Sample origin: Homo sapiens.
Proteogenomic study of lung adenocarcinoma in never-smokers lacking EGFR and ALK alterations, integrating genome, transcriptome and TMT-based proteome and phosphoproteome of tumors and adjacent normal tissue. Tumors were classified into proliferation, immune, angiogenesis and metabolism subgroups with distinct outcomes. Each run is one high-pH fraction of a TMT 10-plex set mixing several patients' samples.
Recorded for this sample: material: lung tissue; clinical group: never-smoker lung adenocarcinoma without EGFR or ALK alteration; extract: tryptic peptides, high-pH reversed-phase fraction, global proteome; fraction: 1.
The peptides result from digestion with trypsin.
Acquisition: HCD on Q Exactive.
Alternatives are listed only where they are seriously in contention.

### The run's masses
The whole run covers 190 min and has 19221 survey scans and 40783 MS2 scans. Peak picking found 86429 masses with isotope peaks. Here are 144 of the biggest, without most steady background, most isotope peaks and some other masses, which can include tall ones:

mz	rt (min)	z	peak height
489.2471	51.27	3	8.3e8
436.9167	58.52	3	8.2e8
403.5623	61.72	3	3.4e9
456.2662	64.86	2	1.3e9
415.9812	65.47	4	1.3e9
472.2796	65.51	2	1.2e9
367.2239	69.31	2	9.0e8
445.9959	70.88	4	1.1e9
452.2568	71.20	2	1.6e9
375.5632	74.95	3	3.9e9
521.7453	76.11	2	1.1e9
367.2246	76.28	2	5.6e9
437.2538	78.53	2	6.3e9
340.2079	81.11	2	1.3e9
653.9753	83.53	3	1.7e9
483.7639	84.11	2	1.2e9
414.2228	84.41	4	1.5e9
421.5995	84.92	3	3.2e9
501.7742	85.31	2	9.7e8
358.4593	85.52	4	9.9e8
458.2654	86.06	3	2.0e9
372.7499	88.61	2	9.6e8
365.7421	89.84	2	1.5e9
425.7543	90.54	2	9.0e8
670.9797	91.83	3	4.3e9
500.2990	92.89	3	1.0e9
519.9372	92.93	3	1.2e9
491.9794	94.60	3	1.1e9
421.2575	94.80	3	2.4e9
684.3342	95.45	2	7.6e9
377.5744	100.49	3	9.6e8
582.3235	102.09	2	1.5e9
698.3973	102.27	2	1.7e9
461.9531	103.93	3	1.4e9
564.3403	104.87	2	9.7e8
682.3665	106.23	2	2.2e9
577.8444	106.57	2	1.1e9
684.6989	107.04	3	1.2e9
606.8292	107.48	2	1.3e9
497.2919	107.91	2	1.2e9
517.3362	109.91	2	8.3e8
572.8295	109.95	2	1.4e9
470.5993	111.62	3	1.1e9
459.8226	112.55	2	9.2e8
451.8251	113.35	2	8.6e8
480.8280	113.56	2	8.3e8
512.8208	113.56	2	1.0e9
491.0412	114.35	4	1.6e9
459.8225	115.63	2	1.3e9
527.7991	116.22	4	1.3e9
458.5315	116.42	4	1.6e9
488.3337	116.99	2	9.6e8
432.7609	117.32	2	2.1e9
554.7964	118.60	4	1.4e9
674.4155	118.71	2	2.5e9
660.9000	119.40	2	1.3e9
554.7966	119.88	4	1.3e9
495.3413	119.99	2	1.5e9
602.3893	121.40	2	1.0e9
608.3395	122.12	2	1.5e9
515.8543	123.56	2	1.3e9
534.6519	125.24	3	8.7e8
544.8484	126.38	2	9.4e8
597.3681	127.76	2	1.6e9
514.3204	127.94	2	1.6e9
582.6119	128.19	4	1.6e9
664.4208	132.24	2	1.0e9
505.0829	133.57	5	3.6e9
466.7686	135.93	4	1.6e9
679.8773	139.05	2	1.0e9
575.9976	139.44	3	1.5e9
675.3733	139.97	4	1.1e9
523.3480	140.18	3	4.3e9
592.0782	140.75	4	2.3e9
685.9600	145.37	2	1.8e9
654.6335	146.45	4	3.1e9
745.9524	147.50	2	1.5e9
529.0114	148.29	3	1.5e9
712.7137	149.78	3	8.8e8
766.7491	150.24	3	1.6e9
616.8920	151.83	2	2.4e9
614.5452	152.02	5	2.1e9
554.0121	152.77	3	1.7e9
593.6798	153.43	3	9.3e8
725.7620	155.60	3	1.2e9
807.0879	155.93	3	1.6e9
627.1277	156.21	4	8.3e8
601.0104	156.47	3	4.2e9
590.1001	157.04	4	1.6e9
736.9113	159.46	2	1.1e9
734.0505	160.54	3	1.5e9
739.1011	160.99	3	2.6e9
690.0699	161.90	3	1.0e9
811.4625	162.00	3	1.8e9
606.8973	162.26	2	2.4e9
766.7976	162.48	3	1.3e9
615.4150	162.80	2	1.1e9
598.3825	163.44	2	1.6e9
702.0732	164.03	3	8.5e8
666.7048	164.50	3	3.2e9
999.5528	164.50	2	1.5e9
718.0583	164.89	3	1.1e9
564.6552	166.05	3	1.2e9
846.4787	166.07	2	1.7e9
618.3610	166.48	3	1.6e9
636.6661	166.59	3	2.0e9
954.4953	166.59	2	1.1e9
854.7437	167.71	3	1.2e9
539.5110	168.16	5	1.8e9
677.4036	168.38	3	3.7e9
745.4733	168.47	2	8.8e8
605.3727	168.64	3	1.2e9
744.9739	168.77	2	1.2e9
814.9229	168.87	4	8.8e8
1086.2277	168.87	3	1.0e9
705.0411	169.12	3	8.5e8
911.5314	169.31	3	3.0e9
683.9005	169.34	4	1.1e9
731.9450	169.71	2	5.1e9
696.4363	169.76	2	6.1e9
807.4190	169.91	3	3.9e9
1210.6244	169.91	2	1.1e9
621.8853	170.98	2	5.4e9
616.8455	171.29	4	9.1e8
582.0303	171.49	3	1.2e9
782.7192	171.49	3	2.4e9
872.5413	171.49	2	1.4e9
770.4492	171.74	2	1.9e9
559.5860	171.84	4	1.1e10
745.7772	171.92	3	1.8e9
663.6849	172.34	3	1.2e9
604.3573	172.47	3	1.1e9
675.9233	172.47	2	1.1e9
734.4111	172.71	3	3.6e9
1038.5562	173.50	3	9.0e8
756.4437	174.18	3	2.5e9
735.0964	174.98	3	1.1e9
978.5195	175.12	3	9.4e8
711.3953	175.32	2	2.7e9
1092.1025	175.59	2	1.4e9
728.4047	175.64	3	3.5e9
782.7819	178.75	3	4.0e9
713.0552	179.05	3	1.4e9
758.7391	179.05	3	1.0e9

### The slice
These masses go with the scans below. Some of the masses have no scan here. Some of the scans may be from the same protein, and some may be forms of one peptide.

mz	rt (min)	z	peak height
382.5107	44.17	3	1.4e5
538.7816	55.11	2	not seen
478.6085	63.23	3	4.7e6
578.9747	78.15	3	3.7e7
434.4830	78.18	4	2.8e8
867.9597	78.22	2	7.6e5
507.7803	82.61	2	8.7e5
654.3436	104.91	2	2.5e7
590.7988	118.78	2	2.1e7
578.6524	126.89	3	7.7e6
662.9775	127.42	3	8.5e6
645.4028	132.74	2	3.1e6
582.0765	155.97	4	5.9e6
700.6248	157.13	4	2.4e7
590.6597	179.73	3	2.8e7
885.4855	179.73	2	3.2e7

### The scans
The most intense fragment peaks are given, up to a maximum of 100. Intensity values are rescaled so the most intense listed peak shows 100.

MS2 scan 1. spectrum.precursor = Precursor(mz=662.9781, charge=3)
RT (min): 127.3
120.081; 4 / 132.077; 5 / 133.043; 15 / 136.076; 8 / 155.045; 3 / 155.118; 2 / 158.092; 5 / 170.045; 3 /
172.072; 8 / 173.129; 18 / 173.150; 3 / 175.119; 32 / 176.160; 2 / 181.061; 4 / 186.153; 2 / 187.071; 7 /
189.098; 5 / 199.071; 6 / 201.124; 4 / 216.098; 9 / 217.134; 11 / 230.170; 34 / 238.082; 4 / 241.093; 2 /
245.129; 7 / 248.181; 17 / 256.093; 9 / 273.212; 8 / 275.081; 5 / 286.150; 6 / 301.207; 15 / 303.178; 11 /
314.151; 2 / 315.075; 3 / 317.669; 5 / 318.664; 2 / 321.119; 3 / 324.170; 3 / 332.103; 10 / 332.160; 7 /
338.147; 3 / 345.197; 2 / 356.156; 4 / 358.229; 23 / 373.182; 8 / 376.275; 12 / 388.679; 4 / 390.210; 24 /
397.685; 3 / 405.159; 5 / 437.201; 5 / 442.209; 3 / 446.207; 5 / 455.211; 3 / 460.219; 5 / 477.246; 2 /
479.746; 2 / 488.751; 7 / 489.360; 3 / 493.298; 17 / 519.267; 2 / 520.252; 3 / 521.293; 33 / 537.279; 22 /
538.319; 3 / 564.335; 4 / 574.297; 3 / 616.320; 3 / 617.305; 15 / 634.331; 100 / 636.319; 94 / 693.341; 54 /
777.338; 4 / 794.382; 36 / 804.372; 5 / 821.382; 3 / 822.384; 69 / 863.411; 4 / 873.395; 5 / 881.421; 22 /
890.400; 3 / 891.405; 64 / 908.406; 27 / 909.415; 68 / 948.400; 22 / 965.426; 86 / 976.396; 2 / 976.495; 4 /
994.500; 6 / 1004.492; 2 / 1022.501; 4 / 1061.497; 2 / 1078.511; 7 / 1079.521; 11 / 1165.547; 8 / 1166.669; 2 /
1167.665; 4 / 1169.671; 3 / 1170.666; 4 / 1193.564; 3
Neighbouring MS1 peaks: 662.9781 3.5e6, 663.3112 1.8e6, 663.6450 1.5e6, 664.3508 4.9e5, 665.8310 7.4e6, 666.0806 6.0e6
Suggested sequence: (+229.16)-AGYDGESIGNC(+57.02)PFSQR (0.99)
What each peak is: 120.081 -> imm F | 133.043 -> imm C(cam) | 136.076 -> imm Y | 158.092 -> y1-NH3 | 172.072 -> int. GN | 173.129 -> int. SI-CO | 175.119 -> y1 | 187.071 -> int. GE | 201.124 -> int. SI | 216.098 -> int. SQ | 217.134 -> int. PF-CO | 230.170 -> tag ion | 245.129 -> int. PF | 273.212 -> a1 | 275.081 -> int. NC(+57.02) | 286.150 -> y2-NH3 | 301.207 -> b1 | 303.178 -> y2 | 314.151 -> int. PFS-H2O | 317.669 -> y5²⁺ | 332.103 -> int. GNC(+57.02) | 332.160 -> int. PFS | 358.229 -> b2 | 373.182 -> y3-NH3 | 388.679 -> y6-H2O²⁺ | 390.210 -> y3 | 397.685 -> y6²⁺ | 405.159 -> int. C(+57.02)PF | 460.219 -> int. PFSQ | 493.298 -> a3 | 519.267 -> y4-H2O | 520.252 -> y4-NH3 | 521.293 -> b3 | 537.279 -> y4 | 616.320 -> y5-H2O | 617.305 -> y5-NH3 | 634.331 -> y5 | 636.319 -> b4 | 693.341 -> b5 | 777.338 -> y6-NH3 | 804.372 -> b6-H2O | 822.384 -> b6 | 881.421 -> a7 | 890.400 -> y7-H2O | 891.405 -> b7-H2O | 908.406 -> y7 | 909.415 -> b7 | 948.400 -> y8-NH3 | 965.426 -> y8 | 994.500 -> a8 | 1004.492 -> b8-H2O | 1022.501 -> b8 | 1078.511 -> y9 | 1079.521 -> b9 | 1165.547 -> y10 | 1193.564 -> b10

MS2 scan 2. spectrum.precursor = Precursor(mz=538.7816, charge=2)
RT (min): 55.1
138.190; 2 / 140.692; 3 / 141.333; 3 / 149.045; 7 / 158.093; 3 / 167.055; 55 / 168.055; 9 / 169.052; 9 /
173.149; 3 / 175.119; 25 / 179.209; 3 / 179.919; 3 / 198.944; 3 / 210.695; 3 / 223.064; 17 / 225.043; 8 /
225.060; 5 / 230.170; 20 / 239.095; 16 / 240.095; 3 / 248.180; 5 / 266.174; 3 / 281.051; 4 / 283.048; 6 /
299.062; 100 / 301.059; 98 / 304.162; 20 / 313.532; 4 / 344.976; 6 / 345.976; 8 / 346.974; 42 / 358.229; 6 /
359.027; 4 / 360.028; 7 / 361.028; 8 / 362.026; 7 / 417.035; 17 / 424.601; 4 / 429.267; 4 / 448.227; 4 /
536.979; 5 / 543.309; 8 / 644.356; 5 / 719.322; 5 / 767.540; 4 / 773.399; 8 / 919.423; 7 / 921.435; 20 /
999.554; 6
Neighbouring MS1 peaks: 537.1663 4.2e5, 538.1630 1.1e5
Suggested sequence: (+229.16)-QANTEER (0.90)
What each peak is: 158.093 -> y1-NH3 | 175.119 -> y1 | 230.170 -> tag ion | 304.162 -> y2 | 358.229 -> b1 | 429.267 -> b2 | 543.309 -> b3 | 644.356 -> b4 | 773.399 -> b5

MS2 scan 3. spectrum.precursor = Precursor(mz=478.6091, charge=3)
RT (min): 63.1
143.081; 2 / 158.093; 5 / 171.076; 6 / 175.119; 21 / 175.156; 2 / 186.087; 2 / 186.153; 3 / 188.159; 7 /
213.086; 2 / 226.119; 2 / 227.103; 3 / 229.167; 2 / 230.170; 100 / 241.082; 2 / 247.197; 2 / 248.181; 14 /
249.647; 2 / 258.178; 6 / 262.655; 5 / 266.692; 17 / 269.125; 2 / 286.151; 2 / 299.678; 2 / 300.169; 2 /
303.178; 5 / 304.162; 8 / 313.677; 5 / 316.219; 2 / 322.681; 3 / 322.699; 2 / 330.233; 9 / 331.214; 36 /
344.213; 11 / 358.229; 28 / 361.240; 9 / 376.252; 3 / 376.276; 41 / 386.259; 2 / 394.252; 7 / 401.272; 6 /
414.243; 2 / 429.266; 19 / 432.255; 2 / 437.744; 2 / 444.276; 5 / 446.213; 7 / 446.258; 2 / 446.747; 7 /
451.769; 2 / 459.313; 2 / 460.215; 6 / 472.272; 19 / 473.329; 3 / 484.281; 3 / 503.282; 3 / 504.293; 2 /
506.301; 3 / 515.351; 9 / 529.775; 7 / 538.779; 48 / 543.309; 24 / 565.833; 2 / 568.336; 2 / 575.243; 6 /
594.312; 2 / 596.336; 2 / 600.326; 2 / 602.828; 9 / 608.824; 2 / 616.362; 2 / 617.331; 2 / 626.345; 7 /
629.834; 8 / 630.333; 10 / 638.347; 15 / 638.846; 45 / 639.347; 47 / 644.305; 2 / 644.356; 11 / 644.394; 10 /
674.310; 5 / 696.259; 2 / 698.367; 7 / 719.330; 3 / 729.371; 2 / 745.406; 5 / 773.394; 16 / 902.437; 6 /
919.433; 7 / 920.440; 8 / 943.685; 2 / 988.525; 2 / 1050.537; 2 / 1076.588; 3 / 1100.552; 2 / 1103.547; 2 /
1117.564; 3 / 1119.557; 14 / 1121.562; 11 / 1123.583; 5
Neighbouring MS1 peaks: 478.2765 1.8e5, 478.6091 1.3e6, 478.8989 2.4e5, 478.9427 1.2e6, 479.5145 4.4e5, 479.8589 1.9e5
Relative to scan 2, the neutral mass is about 357.26 Da heavier. Shared peaks include that scan's b1, b2, b3, b4 and b5.
Suggested sequence: (+229.16)-QANTEERK(+229.16) (0.99)
What each peak is: 230.170 -> tag ion | 258.178 -> y2-NH3²⁺ | 266.692 -> y2²⁺ | 322.699 -> y3-NH3²⁺ | 330.233 -> a1 | 331.214 -> y3²⁺ | 358.229 -> b1 | 376.276 -> y1 | 401.272 -> a2 | 429.266 -> b2 | 437.744 -> y5-NH3²⁺ | 446.258 -> y5²⁺ | 503.282 -> y6²⁺ | 515.351 -> y2-NH3 | 529.775 -> b7²⁺ | 543.309 -> b3 | 616.362 -> a4 | 626.345 -> b4-H2O | 644.356 -> b4 | 644.394 -> y3-NH3 | 745.406 -> a5 | 773.394 -> b5 | 902.437 -> b6 | 988.525 -> y6-NH3 | 1076.588 -> y7

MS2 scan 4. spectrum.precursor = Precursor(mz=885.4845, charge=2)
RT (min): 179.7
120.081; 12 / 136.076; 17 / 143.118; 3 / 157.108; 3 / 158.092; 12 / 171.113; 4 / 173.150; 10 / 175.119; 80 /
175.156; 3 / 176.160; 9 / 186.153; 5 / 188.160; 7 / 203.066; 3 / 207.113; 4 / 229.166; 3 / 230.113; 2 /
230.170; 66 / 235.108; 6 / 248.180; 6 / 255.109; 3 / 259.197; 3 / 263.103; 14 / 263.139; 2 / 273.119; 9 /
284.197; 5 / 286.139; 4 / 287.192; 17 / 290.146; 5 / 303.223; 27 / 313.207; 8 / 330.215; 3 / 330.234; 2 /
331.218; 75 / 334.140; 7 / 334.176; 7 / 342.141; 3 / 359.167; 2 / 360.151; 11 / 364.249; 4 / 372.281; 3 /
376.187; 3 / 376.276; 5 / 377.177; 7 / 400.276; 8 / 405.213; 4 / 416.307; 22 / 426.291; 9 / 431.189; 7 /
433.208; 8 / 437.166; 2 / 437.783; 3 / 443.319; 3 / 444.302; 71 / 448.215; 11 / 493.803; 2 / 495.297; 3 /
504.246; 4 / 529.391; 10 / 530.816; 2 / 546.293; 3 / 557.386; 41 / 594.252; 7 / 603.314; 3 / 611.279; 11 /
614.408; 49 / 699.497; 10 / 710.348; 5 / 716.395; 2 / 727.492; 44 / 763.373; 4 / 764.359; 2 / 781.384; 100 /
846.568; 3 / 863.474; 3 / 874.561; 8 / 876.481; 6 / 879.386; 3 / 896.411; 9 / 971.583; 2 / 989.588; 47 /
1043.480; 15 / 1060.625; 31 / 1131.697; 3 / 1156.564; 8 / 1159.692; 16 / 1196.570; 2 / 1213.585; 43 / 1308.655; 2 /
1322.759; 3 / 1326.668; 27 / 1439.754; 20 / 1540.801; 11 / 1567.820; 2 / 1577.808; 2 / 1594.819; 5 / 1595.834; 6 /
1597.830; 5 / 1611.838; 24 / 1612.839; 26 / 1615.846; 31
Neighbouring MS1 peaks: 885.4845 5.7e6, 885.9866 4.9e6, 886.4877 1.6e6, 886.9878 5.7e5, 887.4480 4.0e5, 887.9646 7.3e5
Suggested sequence: (+229.16)-TLLGLFDAVYASDR (0.99)
What each peak is: 120.081 -> imm F | 136.076 -> imm Y | 143.118 -> int. LG-CO | 157.108 -> y1-H2O | 158.092 -> y1-NH3 | 171.113 -> int. LG | 175.119 -> y1 | 203.066 -> int. SD | 207.113 -> int. YA-CO | 230.170 -> tag ion | 235.108 -> int. YA | 263.103 -> int. FD | 263.139 -> int. VY | 273.119 -> y2-NH3 | 284.197 -> int. LLG | 286.139 -> int. DAV | 290.146 -> y2 | 303.223 -> a1 | 331.218 -> b1 | 334.140 -> int. FDA | 334.176 -> int. AVY | 359.167 -> y3-H2O | 360.151 -> y3-NH3 | 376.187 -> int. LFD | 377.177 -> y3 | 405.213 -> int. AVYA | 416.307 -> a2 | 426.291 -> b2-H2O | 431.189 -> y4-NH3 | 433.208 -> int. GLFD | 437.166 -> int. YASD | 444.302 -> b2 | 448.215 -> y4 | 529.391 -> a3 | 557.386 -> b3 | 594.252 -> y5-NH3 | 611.279 -> y5 | 614.408 -> b4 | 699.497 -> a5 | 710.348 -> y6 | 727.492 -> b5 | 763.373 -> y7-H2O | 764.359 -> y7-NH3 | 781.384 -> y7 | 846.568 -> a6 | 874.561 -> b6 | 876.481 -> precursor-H2O²⁺ | 879.386 -> y8-NH3 | 896.411 -> y8 | 971.583 -> b7-H2O | 989.588 -> b7 | 1043.480 -> y9 | 1060.625 -> b8 | 1131.697 -> a9 | 1156.564 -> y10 | 1159.692 -> b9 | 1213.585 -> y11 | 1308.655 -> y12-H2O | 1322.759 -> b10 | 1326.668 -> y12 | 1439.754 -> y13

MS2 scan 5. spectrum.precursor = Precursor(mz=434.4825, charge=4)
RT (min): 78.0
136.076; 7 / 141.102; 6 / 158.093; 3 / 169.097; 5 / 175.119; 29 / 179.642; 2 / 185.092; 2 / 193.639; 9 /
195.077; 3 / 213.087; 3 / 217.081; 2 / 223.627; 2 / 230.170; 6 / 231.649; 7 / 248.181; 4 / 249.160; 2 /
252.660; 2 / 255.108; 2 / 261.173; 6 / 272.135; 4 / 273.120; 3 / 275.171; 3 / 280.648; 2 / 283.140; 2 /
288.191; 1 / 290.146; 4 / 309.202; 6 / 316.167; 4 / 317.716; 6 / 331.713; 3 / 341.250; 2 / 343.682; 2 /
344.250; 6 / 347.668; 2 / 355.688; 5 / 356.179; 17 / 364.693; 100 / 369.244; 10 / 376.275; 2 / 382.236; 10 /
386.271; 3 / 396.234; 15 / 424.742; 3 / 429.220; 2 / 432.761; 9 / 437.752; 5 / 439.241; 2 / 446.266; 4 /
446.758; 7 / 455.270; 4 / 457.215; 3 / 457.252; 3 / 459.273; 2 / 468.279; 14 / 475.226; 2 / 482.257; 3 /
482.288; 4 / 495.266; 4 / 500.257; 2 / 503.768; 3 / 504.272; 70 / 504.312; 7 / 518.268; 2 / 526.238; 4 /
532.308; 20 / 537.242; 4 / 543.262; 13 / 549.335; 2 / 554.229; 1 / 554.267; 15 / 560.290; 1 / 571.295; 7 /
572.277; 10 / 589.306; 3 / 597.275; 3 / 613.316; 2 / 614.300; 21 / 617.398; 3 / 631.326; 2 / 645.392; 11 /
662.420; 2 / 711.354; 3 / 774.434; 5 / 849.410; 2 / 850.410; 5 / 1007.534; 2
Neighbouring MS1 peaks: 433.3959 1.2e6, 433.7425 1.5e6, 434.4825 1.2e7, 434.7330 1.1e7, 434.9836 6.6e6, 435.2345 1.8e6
Suggested sequence: (+229.16)-RYIETDPANRDR (0.99)
What each peak is: 136.076 -> imm Y | 141.102 -> int. PA-CO | 158.093 -> y1-NH3 | 169.097 -> int. PA | 175.119 -> y1 | 185.092 -> int. DP-CO | 193.639 -> b1²⁺ | 213.087 -> int. DP | 217.081 -> int. TD | 223.627 -> y3²⁺ | 230.170 -> tag ion | 272.135 -> y2-H2O | 273.120 -> y2-NH3 | 275.171 -> b2²⁺ | 280.648 -> y4²⁺ | 283.140 -> int. PAN | 290.146 -> y2 | 316.167 -> y5²⁺ | 331.713 -> b3²⁺ | 355.688 -> y6-H2O²⁺ | 356.179 -> y6-NH3²⁺ | 364.693 -> y6²⁺ | 386.271 -> b1 | 396.234 -> b4²⁺ | 429.220 -> y3-NH3 | 437.752 -> b5-H2O²⁺ | 439.241 -> int. PANR | 446.758 -> b5²⁺ | 457.215 -> int. ANRD | 495.266 -> b6-H2O²⁺ | 504.272 -> b6²⁺ | 532.308 -> b2-NH3 | 543.262 -> y4-NH3 | 549.335 -> b2 | 554.267 -> int. PANRD | 560.290 -> y4 | 613.316 -> y5-H2O | 614.300 -> y5-NH3 | 631.326 -> y5 | 645.392 -> b3-NH3 | 662.420 -> b3 | 711.354 -> y6-NH3 | 774.434 -> b4-NH3 | 1007.534 -> b6

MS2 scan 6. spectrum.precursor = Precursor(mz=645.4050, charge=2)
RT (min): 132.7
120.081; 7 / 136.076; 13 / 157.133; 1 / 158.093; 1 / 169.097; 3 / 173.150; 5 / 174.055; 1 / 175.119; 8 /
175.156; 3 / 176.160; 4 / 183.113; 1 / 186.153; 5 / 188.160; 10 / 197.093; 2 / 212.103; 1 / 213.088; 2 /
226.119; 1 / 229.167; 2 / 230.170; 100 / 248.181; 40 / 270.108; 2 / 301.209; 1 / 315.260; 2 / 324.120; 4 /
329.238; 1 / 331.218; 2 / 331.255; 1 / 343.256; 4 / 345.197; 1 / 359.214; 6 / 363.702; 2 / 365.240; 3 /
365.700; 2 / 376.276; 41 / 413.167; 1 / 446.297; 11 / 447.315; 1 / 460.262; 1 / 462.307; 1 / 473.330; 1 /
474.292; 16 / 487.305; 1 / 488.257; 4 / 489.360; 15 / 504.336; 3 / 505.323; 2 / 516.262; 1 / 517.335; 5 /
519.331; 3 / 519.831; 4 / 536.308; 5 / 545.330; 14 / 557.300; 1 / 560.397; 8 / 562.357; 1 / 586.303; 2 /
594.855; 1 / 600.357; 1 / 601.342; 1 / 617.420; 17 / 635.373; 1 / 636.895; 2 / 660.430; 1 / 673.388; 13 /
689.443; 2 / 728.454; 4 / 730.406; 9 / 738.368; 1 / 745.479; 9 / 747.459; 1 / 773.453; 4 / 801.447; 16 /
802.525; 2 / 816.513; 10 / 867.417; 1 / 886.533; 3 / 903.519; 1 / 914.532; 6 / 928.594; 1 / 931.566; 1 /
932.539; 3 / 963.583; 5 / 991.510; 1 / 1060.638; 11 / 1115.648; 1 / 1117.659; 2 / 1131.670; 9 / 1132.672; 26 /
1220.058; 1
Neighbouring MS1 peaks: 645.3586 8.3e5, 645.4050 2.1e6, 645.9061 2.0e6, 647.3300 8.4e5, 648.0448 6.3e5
Suggested sequence: (+229.16)-PFAQGALK(+229.16) (0.99)
What each peak is: 120.081 -> imm F | 230.170 -> tag ion | 376.276 -> y1 | 446.297 -> a2 | 474.292 -> b2 | 489.360 -> y2 | 517.335 -> a3 | 545.330 -> b3 | 560.397 -> y3 | 617.420 -> y4 | 636.895 -> precursor-NH3²⁺ | 673.388 -> b4 | 728.454 -> y5-NH3 | 730.406 -> b5 | 745.479 -> y5 | 773.453 -> a6 | 801.447 -> b6 | 816.513 -> y6 | 886.533 -> a7 | 914.532 -> b7 | 963.583 -> y7

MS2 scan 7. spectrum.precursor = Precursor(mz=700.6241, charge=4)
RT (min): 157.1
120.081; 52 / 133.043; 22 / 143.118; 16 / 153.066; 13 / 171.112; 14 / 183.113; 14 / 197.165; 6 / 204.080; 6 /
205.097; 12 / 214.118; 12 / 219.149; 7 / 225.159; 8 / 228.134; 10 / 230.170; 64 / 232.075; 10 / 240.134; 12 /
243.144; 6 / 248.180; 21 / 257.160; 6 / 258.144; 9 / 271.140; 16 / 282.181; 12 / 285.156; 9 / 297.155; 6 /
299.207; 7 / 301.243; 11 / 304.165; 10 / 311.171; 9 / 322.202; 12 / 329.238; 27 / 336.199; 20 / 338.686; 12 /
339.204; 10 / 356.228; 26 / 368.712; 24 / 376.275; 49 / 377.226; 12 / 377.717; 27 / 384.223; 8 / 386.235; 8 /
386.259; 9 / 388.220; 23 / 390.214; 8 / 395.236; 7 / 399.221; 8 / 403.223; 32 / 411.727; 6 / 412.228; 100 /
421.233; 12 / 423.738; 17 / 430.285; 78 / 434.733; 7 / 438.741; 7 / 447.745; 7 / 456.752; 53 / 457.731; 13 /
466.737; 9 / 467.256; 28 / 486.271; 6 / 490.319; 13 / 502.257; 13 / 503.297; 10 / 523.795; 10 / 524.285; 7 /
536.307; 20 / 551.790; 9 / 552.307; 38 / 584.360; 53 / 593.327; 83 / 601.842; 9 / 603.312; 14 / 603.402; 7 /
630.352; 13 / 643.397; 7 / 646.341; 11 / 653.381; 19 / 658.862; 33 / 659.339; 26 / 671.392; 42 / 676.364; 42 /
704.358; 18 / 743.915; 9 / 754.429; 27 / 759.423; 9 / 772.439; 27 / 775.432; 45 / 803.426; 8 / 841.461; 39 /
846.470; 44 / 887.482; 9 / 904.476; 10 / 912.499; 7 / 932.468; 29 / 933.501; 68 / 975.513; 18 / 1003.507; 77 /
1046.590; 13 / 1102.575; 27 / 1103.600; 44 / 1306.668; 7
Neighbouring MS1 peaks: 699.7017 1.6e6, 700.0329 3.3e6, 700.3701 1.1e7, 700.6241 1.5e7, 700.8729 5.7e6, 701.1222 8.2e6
Suggested sequence: (+229.16)-VTPGSTC(+57.02)AVFGLGGVGLSAVM(+15.99)GC(+57.02)K(+229.16) (0.90)
What each peak is: 120.081 -> imm F | 133.043 -> imm C(cam) | 214.118 -> int. GGV | 228.134 -> int. GLG | 230.170 -> tag ion | 240.134 -> int. GLS-H2O | 258.144 -> int. GLS | 271.140 -> int. GGVG | 285.156 -> int. GLGG | 301.243 -> a1 | 304.165 -> int. VFG | 329.238 -> b1 | 376.275 -> y1 | 430.285 -> b2 | 536.307 -> y2 | 584.360 -> b4 | 593.327 -> y3 | 643.397 -> a5 | 653.381 -> b5-H2O | 671.392 -> b5 | 676.364 -> y4-CH4SO | 754.429 -> b6-H2O | 772.439 -> b6 | 775.432 -> y5-CH4SO | 846.470 -> y6-CH4SO | 904.476 -> a7 | 932.468 -> b7 | 933.501 -> y7-CH4SO | 975.513 -> a8 | 1003.507 -> b8 | 1046.590 -> y8-CH4SO | 1102.575 -> b9 | 1103.600 -> y9-CH4SO | 1306.668 -> b11

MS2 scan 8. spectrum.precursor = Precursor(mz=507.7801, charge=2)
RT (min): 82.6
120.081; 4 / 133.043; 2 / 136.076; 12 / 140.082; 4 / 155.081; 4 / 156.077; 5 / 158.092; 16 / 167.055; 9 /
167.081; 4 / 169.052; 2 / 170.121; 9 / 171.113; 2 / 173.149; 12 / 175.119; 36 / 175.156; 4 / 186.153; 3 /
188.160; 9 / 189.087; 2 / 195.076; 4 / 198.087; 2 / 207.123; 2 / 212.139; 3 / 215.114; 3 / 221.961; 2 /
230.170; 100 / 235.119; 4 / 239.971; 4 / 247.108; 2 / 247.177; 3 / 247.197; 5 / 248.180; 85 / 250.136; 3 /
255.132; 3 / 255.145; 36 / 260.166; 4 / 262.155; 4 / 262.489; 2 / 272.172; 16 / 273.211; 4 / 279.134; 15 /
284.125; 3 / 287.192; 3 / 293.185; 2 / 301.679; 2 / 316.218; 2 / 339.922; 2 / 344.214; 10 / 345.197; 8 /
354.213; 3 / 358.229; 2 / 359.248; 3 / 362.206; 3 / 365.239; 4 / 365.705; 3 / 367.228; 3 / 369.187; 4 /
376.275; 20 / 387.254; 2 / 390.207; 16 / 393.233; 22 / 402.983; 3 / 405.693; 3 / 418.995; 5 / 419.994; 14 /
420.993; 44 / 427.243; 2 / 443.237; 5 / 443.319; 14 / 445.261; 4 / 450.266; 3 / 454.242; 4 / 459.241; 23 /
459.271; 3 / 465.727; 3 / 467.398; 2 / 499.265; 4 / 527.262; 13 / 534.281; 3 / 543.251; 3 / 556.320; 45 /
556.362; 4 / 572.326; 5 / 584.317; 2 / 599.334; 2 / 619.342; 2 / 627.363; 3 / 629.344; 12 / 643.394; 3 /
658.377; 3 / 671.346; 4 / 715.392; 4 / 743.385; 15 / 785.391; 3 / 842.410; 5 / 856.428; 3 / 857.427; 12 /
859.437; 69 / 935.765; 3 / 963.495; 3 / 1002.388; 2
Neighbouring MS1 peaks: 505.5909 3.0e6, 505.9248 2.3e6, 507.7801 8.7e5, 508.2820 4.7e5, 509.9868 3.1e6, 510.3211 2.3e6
Suggested sequence: (+229.16)-NDLGNPR (0.99)
What each peak is: 158.092 -> y1-NH3 | 175.119 -> y1 | 230.170 -> tag ion | 255.145 -> y2-NH3 | 272.172 -> y2 | 316.218 -> a1 | 344.214 -> b1 | 369.187 -> y3-NH3 | 443.237 -> y4 | 459.241 -> b2 | 499.265 -> precursor-NH3²⁺ | 556.320 -> y5 | 572.326 -> b3 | 629.344 -> b4 | 671.346 -> y6 | 715.392 -> a5 | 743.385 -> b5

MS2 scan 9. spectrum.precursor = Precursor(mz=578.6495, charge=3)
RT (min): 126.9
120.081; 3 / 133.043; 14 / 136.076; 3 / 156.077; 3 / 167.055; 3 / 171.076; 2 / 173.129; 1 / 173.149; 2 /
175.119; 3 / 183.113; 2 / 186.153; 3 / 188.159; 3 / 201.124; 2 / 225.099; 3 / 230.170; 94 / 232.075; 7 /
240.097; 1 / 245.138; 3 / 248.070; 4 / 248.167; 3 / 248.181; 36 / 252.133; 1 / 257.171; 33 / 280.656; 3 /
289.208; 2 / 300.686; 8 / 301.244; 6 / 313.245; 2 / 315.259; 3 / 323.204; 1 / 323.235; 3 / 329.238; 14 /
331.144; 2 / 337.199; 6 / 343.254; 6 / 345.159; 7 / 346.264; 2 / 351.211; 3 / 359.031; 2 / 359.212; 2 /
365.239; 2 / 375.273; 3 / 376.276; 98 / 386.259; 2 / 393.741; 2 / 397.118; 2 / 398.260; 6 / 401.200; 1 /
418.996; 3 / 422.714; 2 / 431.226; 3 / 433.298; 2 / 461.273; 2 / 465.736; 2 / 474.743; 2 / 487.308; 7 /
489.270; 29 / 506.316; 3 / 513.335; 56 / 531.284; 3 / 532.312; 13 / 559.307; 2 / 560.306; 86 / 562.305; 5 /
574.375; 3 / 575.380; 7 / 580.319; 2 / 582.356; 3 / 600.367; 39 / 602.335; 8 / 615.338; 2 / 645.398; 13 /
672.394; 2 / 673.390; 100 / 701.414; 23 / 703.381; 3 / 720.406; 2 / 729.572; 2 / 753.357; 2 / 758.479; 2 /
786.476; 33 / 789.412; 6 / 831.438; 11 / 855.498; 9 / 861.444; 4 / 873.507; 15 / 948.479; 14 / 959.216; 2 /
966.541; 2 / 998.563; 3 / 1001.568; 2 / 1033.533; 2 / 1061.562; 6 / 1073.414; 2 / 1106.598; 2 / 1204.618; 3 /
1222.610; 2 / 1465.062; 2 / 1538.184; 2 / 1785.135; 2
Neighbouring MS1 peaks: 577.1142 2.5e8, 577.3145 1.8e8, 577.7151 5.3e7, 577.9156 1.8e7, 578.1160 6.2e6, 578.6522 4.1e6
Suggested sequence: (+229.16)-VC(+57.02)ALLSC(+57.02)TSHK(+229.16) (0.90)
What each peak is: 133.043 -> imm C(cam) | 173.129 -> int. LS-CO | 183.113 -> int. LS-H2O | 201.124 -> int. LS | 225.099 -> int. SH | 230.170 -> tag ion | 232.075 -> int. C(+57.02)A | 248.070 -> int. SC(+57.02) | 257.171 -> y2²⁺ | 300.686 -> y3²⁺ | 301.244 -> a1 | 329.238 -> b1 | 345.159 -> int. C(+57.02)AL | 351.211 -> y4²⁺ | 376.276 -> y1 | 422.714 -> y5-NH3²⁺ | 431.226 -> y5²⁺ | 461.273 -> a2 | 465.736 -> y6-H2O²⁺ | 474.743 -> y6²⁺ | 489.270 -> b2 | 513.335 -> y2 | 531.284 -> y7²⁺ | 532.312 -> a3 | 560.306 -> b3 | 582.356 -> y3-H2O | 600.367 -> y3 | 645.398 -> a4 | 673.390 -> b4 | 701.414 -> y4 | 758.479 -> a5 | 786.476 -> b5 | 855.498 -> b6-H2O | 861.444 -> y5 | 873.507 -> b6 | 948.479 -> y6 | 1033.533 -> b7 | 1061.562 -> y7

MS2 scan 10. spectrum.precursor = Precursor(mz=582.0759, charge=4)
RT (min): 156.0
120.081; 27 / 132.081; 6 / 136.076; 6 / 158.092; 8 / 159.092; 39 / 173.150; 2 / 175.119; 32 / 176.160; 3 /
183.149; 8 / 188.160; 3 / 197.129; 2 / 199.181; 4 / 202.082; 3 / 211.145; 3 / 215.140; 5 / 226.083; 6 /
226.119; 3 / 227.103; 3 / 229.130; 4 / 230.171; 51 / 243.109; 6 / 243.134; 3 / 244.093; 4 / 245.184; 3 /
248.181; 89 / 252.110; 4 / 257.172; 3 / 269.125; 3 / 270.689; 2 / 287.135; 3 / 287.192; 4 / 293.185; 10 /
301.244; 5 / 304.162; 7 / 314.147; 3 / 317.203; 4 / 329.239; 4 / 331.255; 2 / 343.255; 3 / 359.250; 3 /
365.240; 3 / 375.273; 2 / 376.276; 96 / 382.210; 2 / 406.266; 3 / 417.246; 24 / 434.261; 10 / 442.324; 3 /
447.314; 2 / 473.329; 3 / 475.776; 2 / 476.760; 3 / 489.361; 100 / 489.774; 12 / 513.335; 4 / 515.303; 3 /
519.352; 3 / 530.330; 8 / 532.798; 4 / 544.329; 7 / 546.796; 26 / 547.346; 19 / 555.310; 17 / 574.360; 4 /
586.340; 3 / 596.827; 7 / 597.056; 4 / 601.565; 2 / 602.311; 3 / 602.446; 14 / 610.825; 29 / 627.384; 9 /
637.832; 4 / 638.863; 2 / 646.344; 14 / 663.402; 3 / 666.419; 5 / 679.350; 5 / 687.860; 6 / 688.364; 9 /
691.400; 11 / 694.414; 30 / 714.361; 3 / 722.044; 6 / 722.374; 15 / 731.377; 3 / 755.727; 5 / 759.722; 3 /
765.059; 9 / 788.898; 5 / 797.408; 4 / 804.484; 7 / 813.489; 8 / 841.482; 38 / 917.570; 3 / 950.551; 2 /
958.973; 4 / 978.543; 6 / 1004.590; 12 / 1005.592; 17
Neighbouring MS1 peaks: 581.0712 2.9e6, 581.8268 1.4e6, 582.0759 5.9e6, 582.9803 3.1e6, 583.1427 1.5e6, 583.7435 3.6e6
Suggested sequence: (+229.16)-GFLFFHNQATSNEIIK(+229.16) picked at isotope +1 (0.99)
What each peak is: 120.081 -> imm F | 202.082 -> int. SN | 215.140 -> int. EI-CO | 226.083 -> int. NE-H2O | 230.171 -> tag ion | 243.109 -> int. NQ | 243.134 -> int. EI | 244.093 -> int. NE | 245.184 -> y2²⁺ | 252.110 -> int. HN | 287.192 -> b1 | 314.147 -> int. NQA | 359.250 -> y1-NH3 | 376.276 -> y1 | 406.266 -> a2 | 434.261 -> b2 | 489.361 -> y2 | 489.774 -> b6²⁺ | 519.352 -> a3 | 546.796 -> b7²⁺ | 547.346 -> b3 | 602.311 -> b8-NH3²⁺ | 602.446 -> y3 | 610.825 -> b8²⁺ | 637.832 -> b9-NH3²⁺ | 646.344 -> b9²⁺ | 666.419 -> a4 | 687.860 -> b10-H2O²⁺ | 688.364 -> b10-H2O²⁺ isotope | 694.414 -> b4 | 731.377 -> b11-H2O²⁺ | 788.898 -> b12-NH3²⁺ | 797.408 -> b12²⁺ | 813.489 -> a5 | 841.482 -> b5 | 950.551 -> a6 | 978.543 -> b6

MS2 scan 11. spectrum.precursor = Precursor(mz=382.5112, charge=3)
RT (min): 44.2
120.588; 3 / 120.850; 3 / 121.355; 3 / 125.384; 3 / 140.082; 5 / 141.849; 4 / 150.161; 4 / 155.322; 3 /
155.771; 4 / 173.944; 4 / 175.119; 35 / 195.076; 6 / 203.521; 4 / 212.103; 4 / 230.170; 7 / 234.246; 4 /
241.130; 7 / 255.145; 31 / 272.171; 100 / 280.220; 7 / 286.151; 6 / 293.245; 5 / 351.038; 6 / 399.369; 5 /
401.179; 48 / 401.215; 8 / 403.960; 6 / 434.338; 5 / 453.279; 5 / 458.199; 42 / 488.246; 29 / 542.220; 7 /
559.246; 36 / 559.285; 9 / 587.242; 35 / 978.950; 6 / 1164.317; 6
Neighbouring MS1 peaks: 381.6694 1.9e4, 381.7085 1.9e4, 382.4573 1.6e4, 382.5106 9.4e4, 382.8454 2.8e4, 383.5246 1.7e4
Suggested sequence: REDGEASEPR (0.99)
What each peak is: 175.119 -> y1 | 255.145 -> y2-NH3 | 272.171 -> y2 | 286.151 -> b2 | 401.179 -> b3 | 401.215 -> y3 | 458.199 -> b4 | 488.246 -> y4 | 559.246 -> a5 | 559.285 -> y5 | 587.242 -> b5

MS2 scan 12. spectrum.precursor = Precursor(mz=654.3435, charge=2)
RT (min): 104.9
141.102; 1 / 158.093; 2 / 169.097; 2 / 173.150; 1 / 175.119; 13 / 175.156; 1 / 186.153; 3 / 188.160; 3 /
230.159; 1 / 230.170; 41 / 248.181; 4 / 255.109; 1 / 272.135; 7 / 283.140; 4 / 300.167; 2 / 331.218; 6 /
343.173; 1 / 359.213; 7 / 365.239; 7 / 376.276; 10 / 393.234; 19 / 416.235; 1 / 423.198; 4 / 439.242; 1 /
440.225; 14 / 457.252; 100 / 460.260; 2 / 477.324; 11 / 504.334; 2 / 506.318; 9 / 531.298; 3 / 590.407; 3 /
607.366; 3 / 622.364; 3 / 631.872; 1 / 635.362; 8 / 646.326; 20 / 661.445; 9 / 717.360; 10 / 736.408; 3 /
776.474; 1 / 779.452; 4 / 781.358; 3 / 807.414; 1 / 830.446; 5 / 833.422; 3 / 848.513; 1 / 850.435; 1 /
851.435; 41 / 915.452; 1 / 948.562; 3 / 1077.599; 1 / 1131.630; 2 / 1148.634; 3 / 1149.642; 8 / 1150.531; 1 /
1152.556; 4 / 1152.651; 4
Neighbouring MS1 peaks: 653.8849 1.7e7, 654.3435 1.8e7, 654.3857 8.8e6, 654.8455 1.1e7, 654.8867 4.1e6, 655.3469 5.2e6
Suggested sequence: (+229.16)-YIETDPANR (0.99)
What each peak is: 141.102 -> int. PA-CO | 158.093 -> y1-NH3 | 169.097 -> int. PA | 175.119 -> y1 | 230.170 -> tag ion | 272.135 -> y2-NH3 | 283.140 -> int. PAN | 343.173 -> y3-NH3 | 365.239 -> a1 | 393.234 -> b1 | 439.242 -> y4-H2O | 440.225 -> y4-NH3 | 457.252 -> y4 | 506.318 -> b2 | 607.366 -> a3 | 635.362 -> b3 | 736.408 -> b4 | 833.422 -> b5-H2O | 851.435 -> b5 | 915.452 -> y8
Another precursor seems to contribute: (+229.16)-ETADAITK(+229.16), charge 2, m/z 653.88; its peaks: 376.276 -> y1 | 460.260 -> b2 | 477.324 -> y2 | 531.298 -> b3 | 590.407 -> y3 | 646.326 -> b4 | 661.445 -> y4 | 717.360 -> b5 | 776.474 -> y5 | 830.446 -> b6 | 948.562 -> y7

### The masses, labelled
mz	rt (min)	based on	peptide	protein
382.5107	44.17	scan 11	REDGEASEPR	CLIC6
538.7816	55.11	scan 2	(+229.16)-QANTEER	GSN
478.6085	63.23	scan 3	(+229.16)-QANTEERK(+229.16)	GSN
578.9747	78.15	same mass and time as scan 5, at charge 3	(+229.16)-RYIETDPANRDR	GSN
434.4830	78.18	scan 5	(+229.16)-RYIETDPANRDR	GSN
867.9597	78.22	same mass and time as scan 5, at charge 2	(+229.16)-RYIETDPANRDR	GSN
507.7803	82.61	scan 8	(+229.16)-NDLGNPR	ADH1B (or a close relative)
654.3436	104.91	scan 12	(+229.16)-YIETDPANR	GSN
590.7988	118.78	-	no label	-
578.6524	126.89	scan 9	(+229.16)-VC(+57.02)ALLSC(+57.02)TSHK(+229.16)	AKR1B1
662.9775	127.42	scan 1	(+229.16)-AGYDGESIGNC(+57.02)PFSQR	CLIC6
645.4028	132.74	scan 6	(+229.16)-PFAQGALK(+229.16)	GSN
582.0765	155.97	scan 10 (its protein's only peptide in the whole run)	(+229.16)-GFLFFHNQATSNEIIK(+229.16) picked at isotope +1	OLFML1 (rests on one peptide)
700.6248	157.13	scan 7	(+229.16)-VTPGSTC(+57.02)AVFGLGGVGLSAVM(+15.99)GC(+57.02)K(+229.16)	ADH1B (or a close relative)
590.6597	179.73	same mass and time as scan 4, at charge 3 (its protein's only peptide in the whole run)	(+229.16)-TLLGLFDAVYASDR	ECI2 (rests on one peptide)
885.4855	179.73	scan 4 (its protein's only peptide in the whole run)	(+229.16)-TLLGLFDAVYASDR	ECI2 (rests on one peptide)

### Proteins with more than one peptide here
- Scans 1 and 11: 2 peptides of Chloride intracellular channel protein 6 (CLIC6, Q96NY7). These scans cover residues 436-445 and 477-492 of its 704 residues.
- Scans 2, 3, 5, 6 and 12: 5 peptides of Gelsolin (GSN, P06396). These scans cover residues 320-327, 349-356 and 729-740 of its 782 residues.
- Scans 7 and 8: 2 peptides of All-trans-retinol dehydrogenase [NAD(+)] ADH1B (ADH1B, P00325). These scans cover residues 115-121 and 190-213 of its 375 residues. Each could also come from a close relative.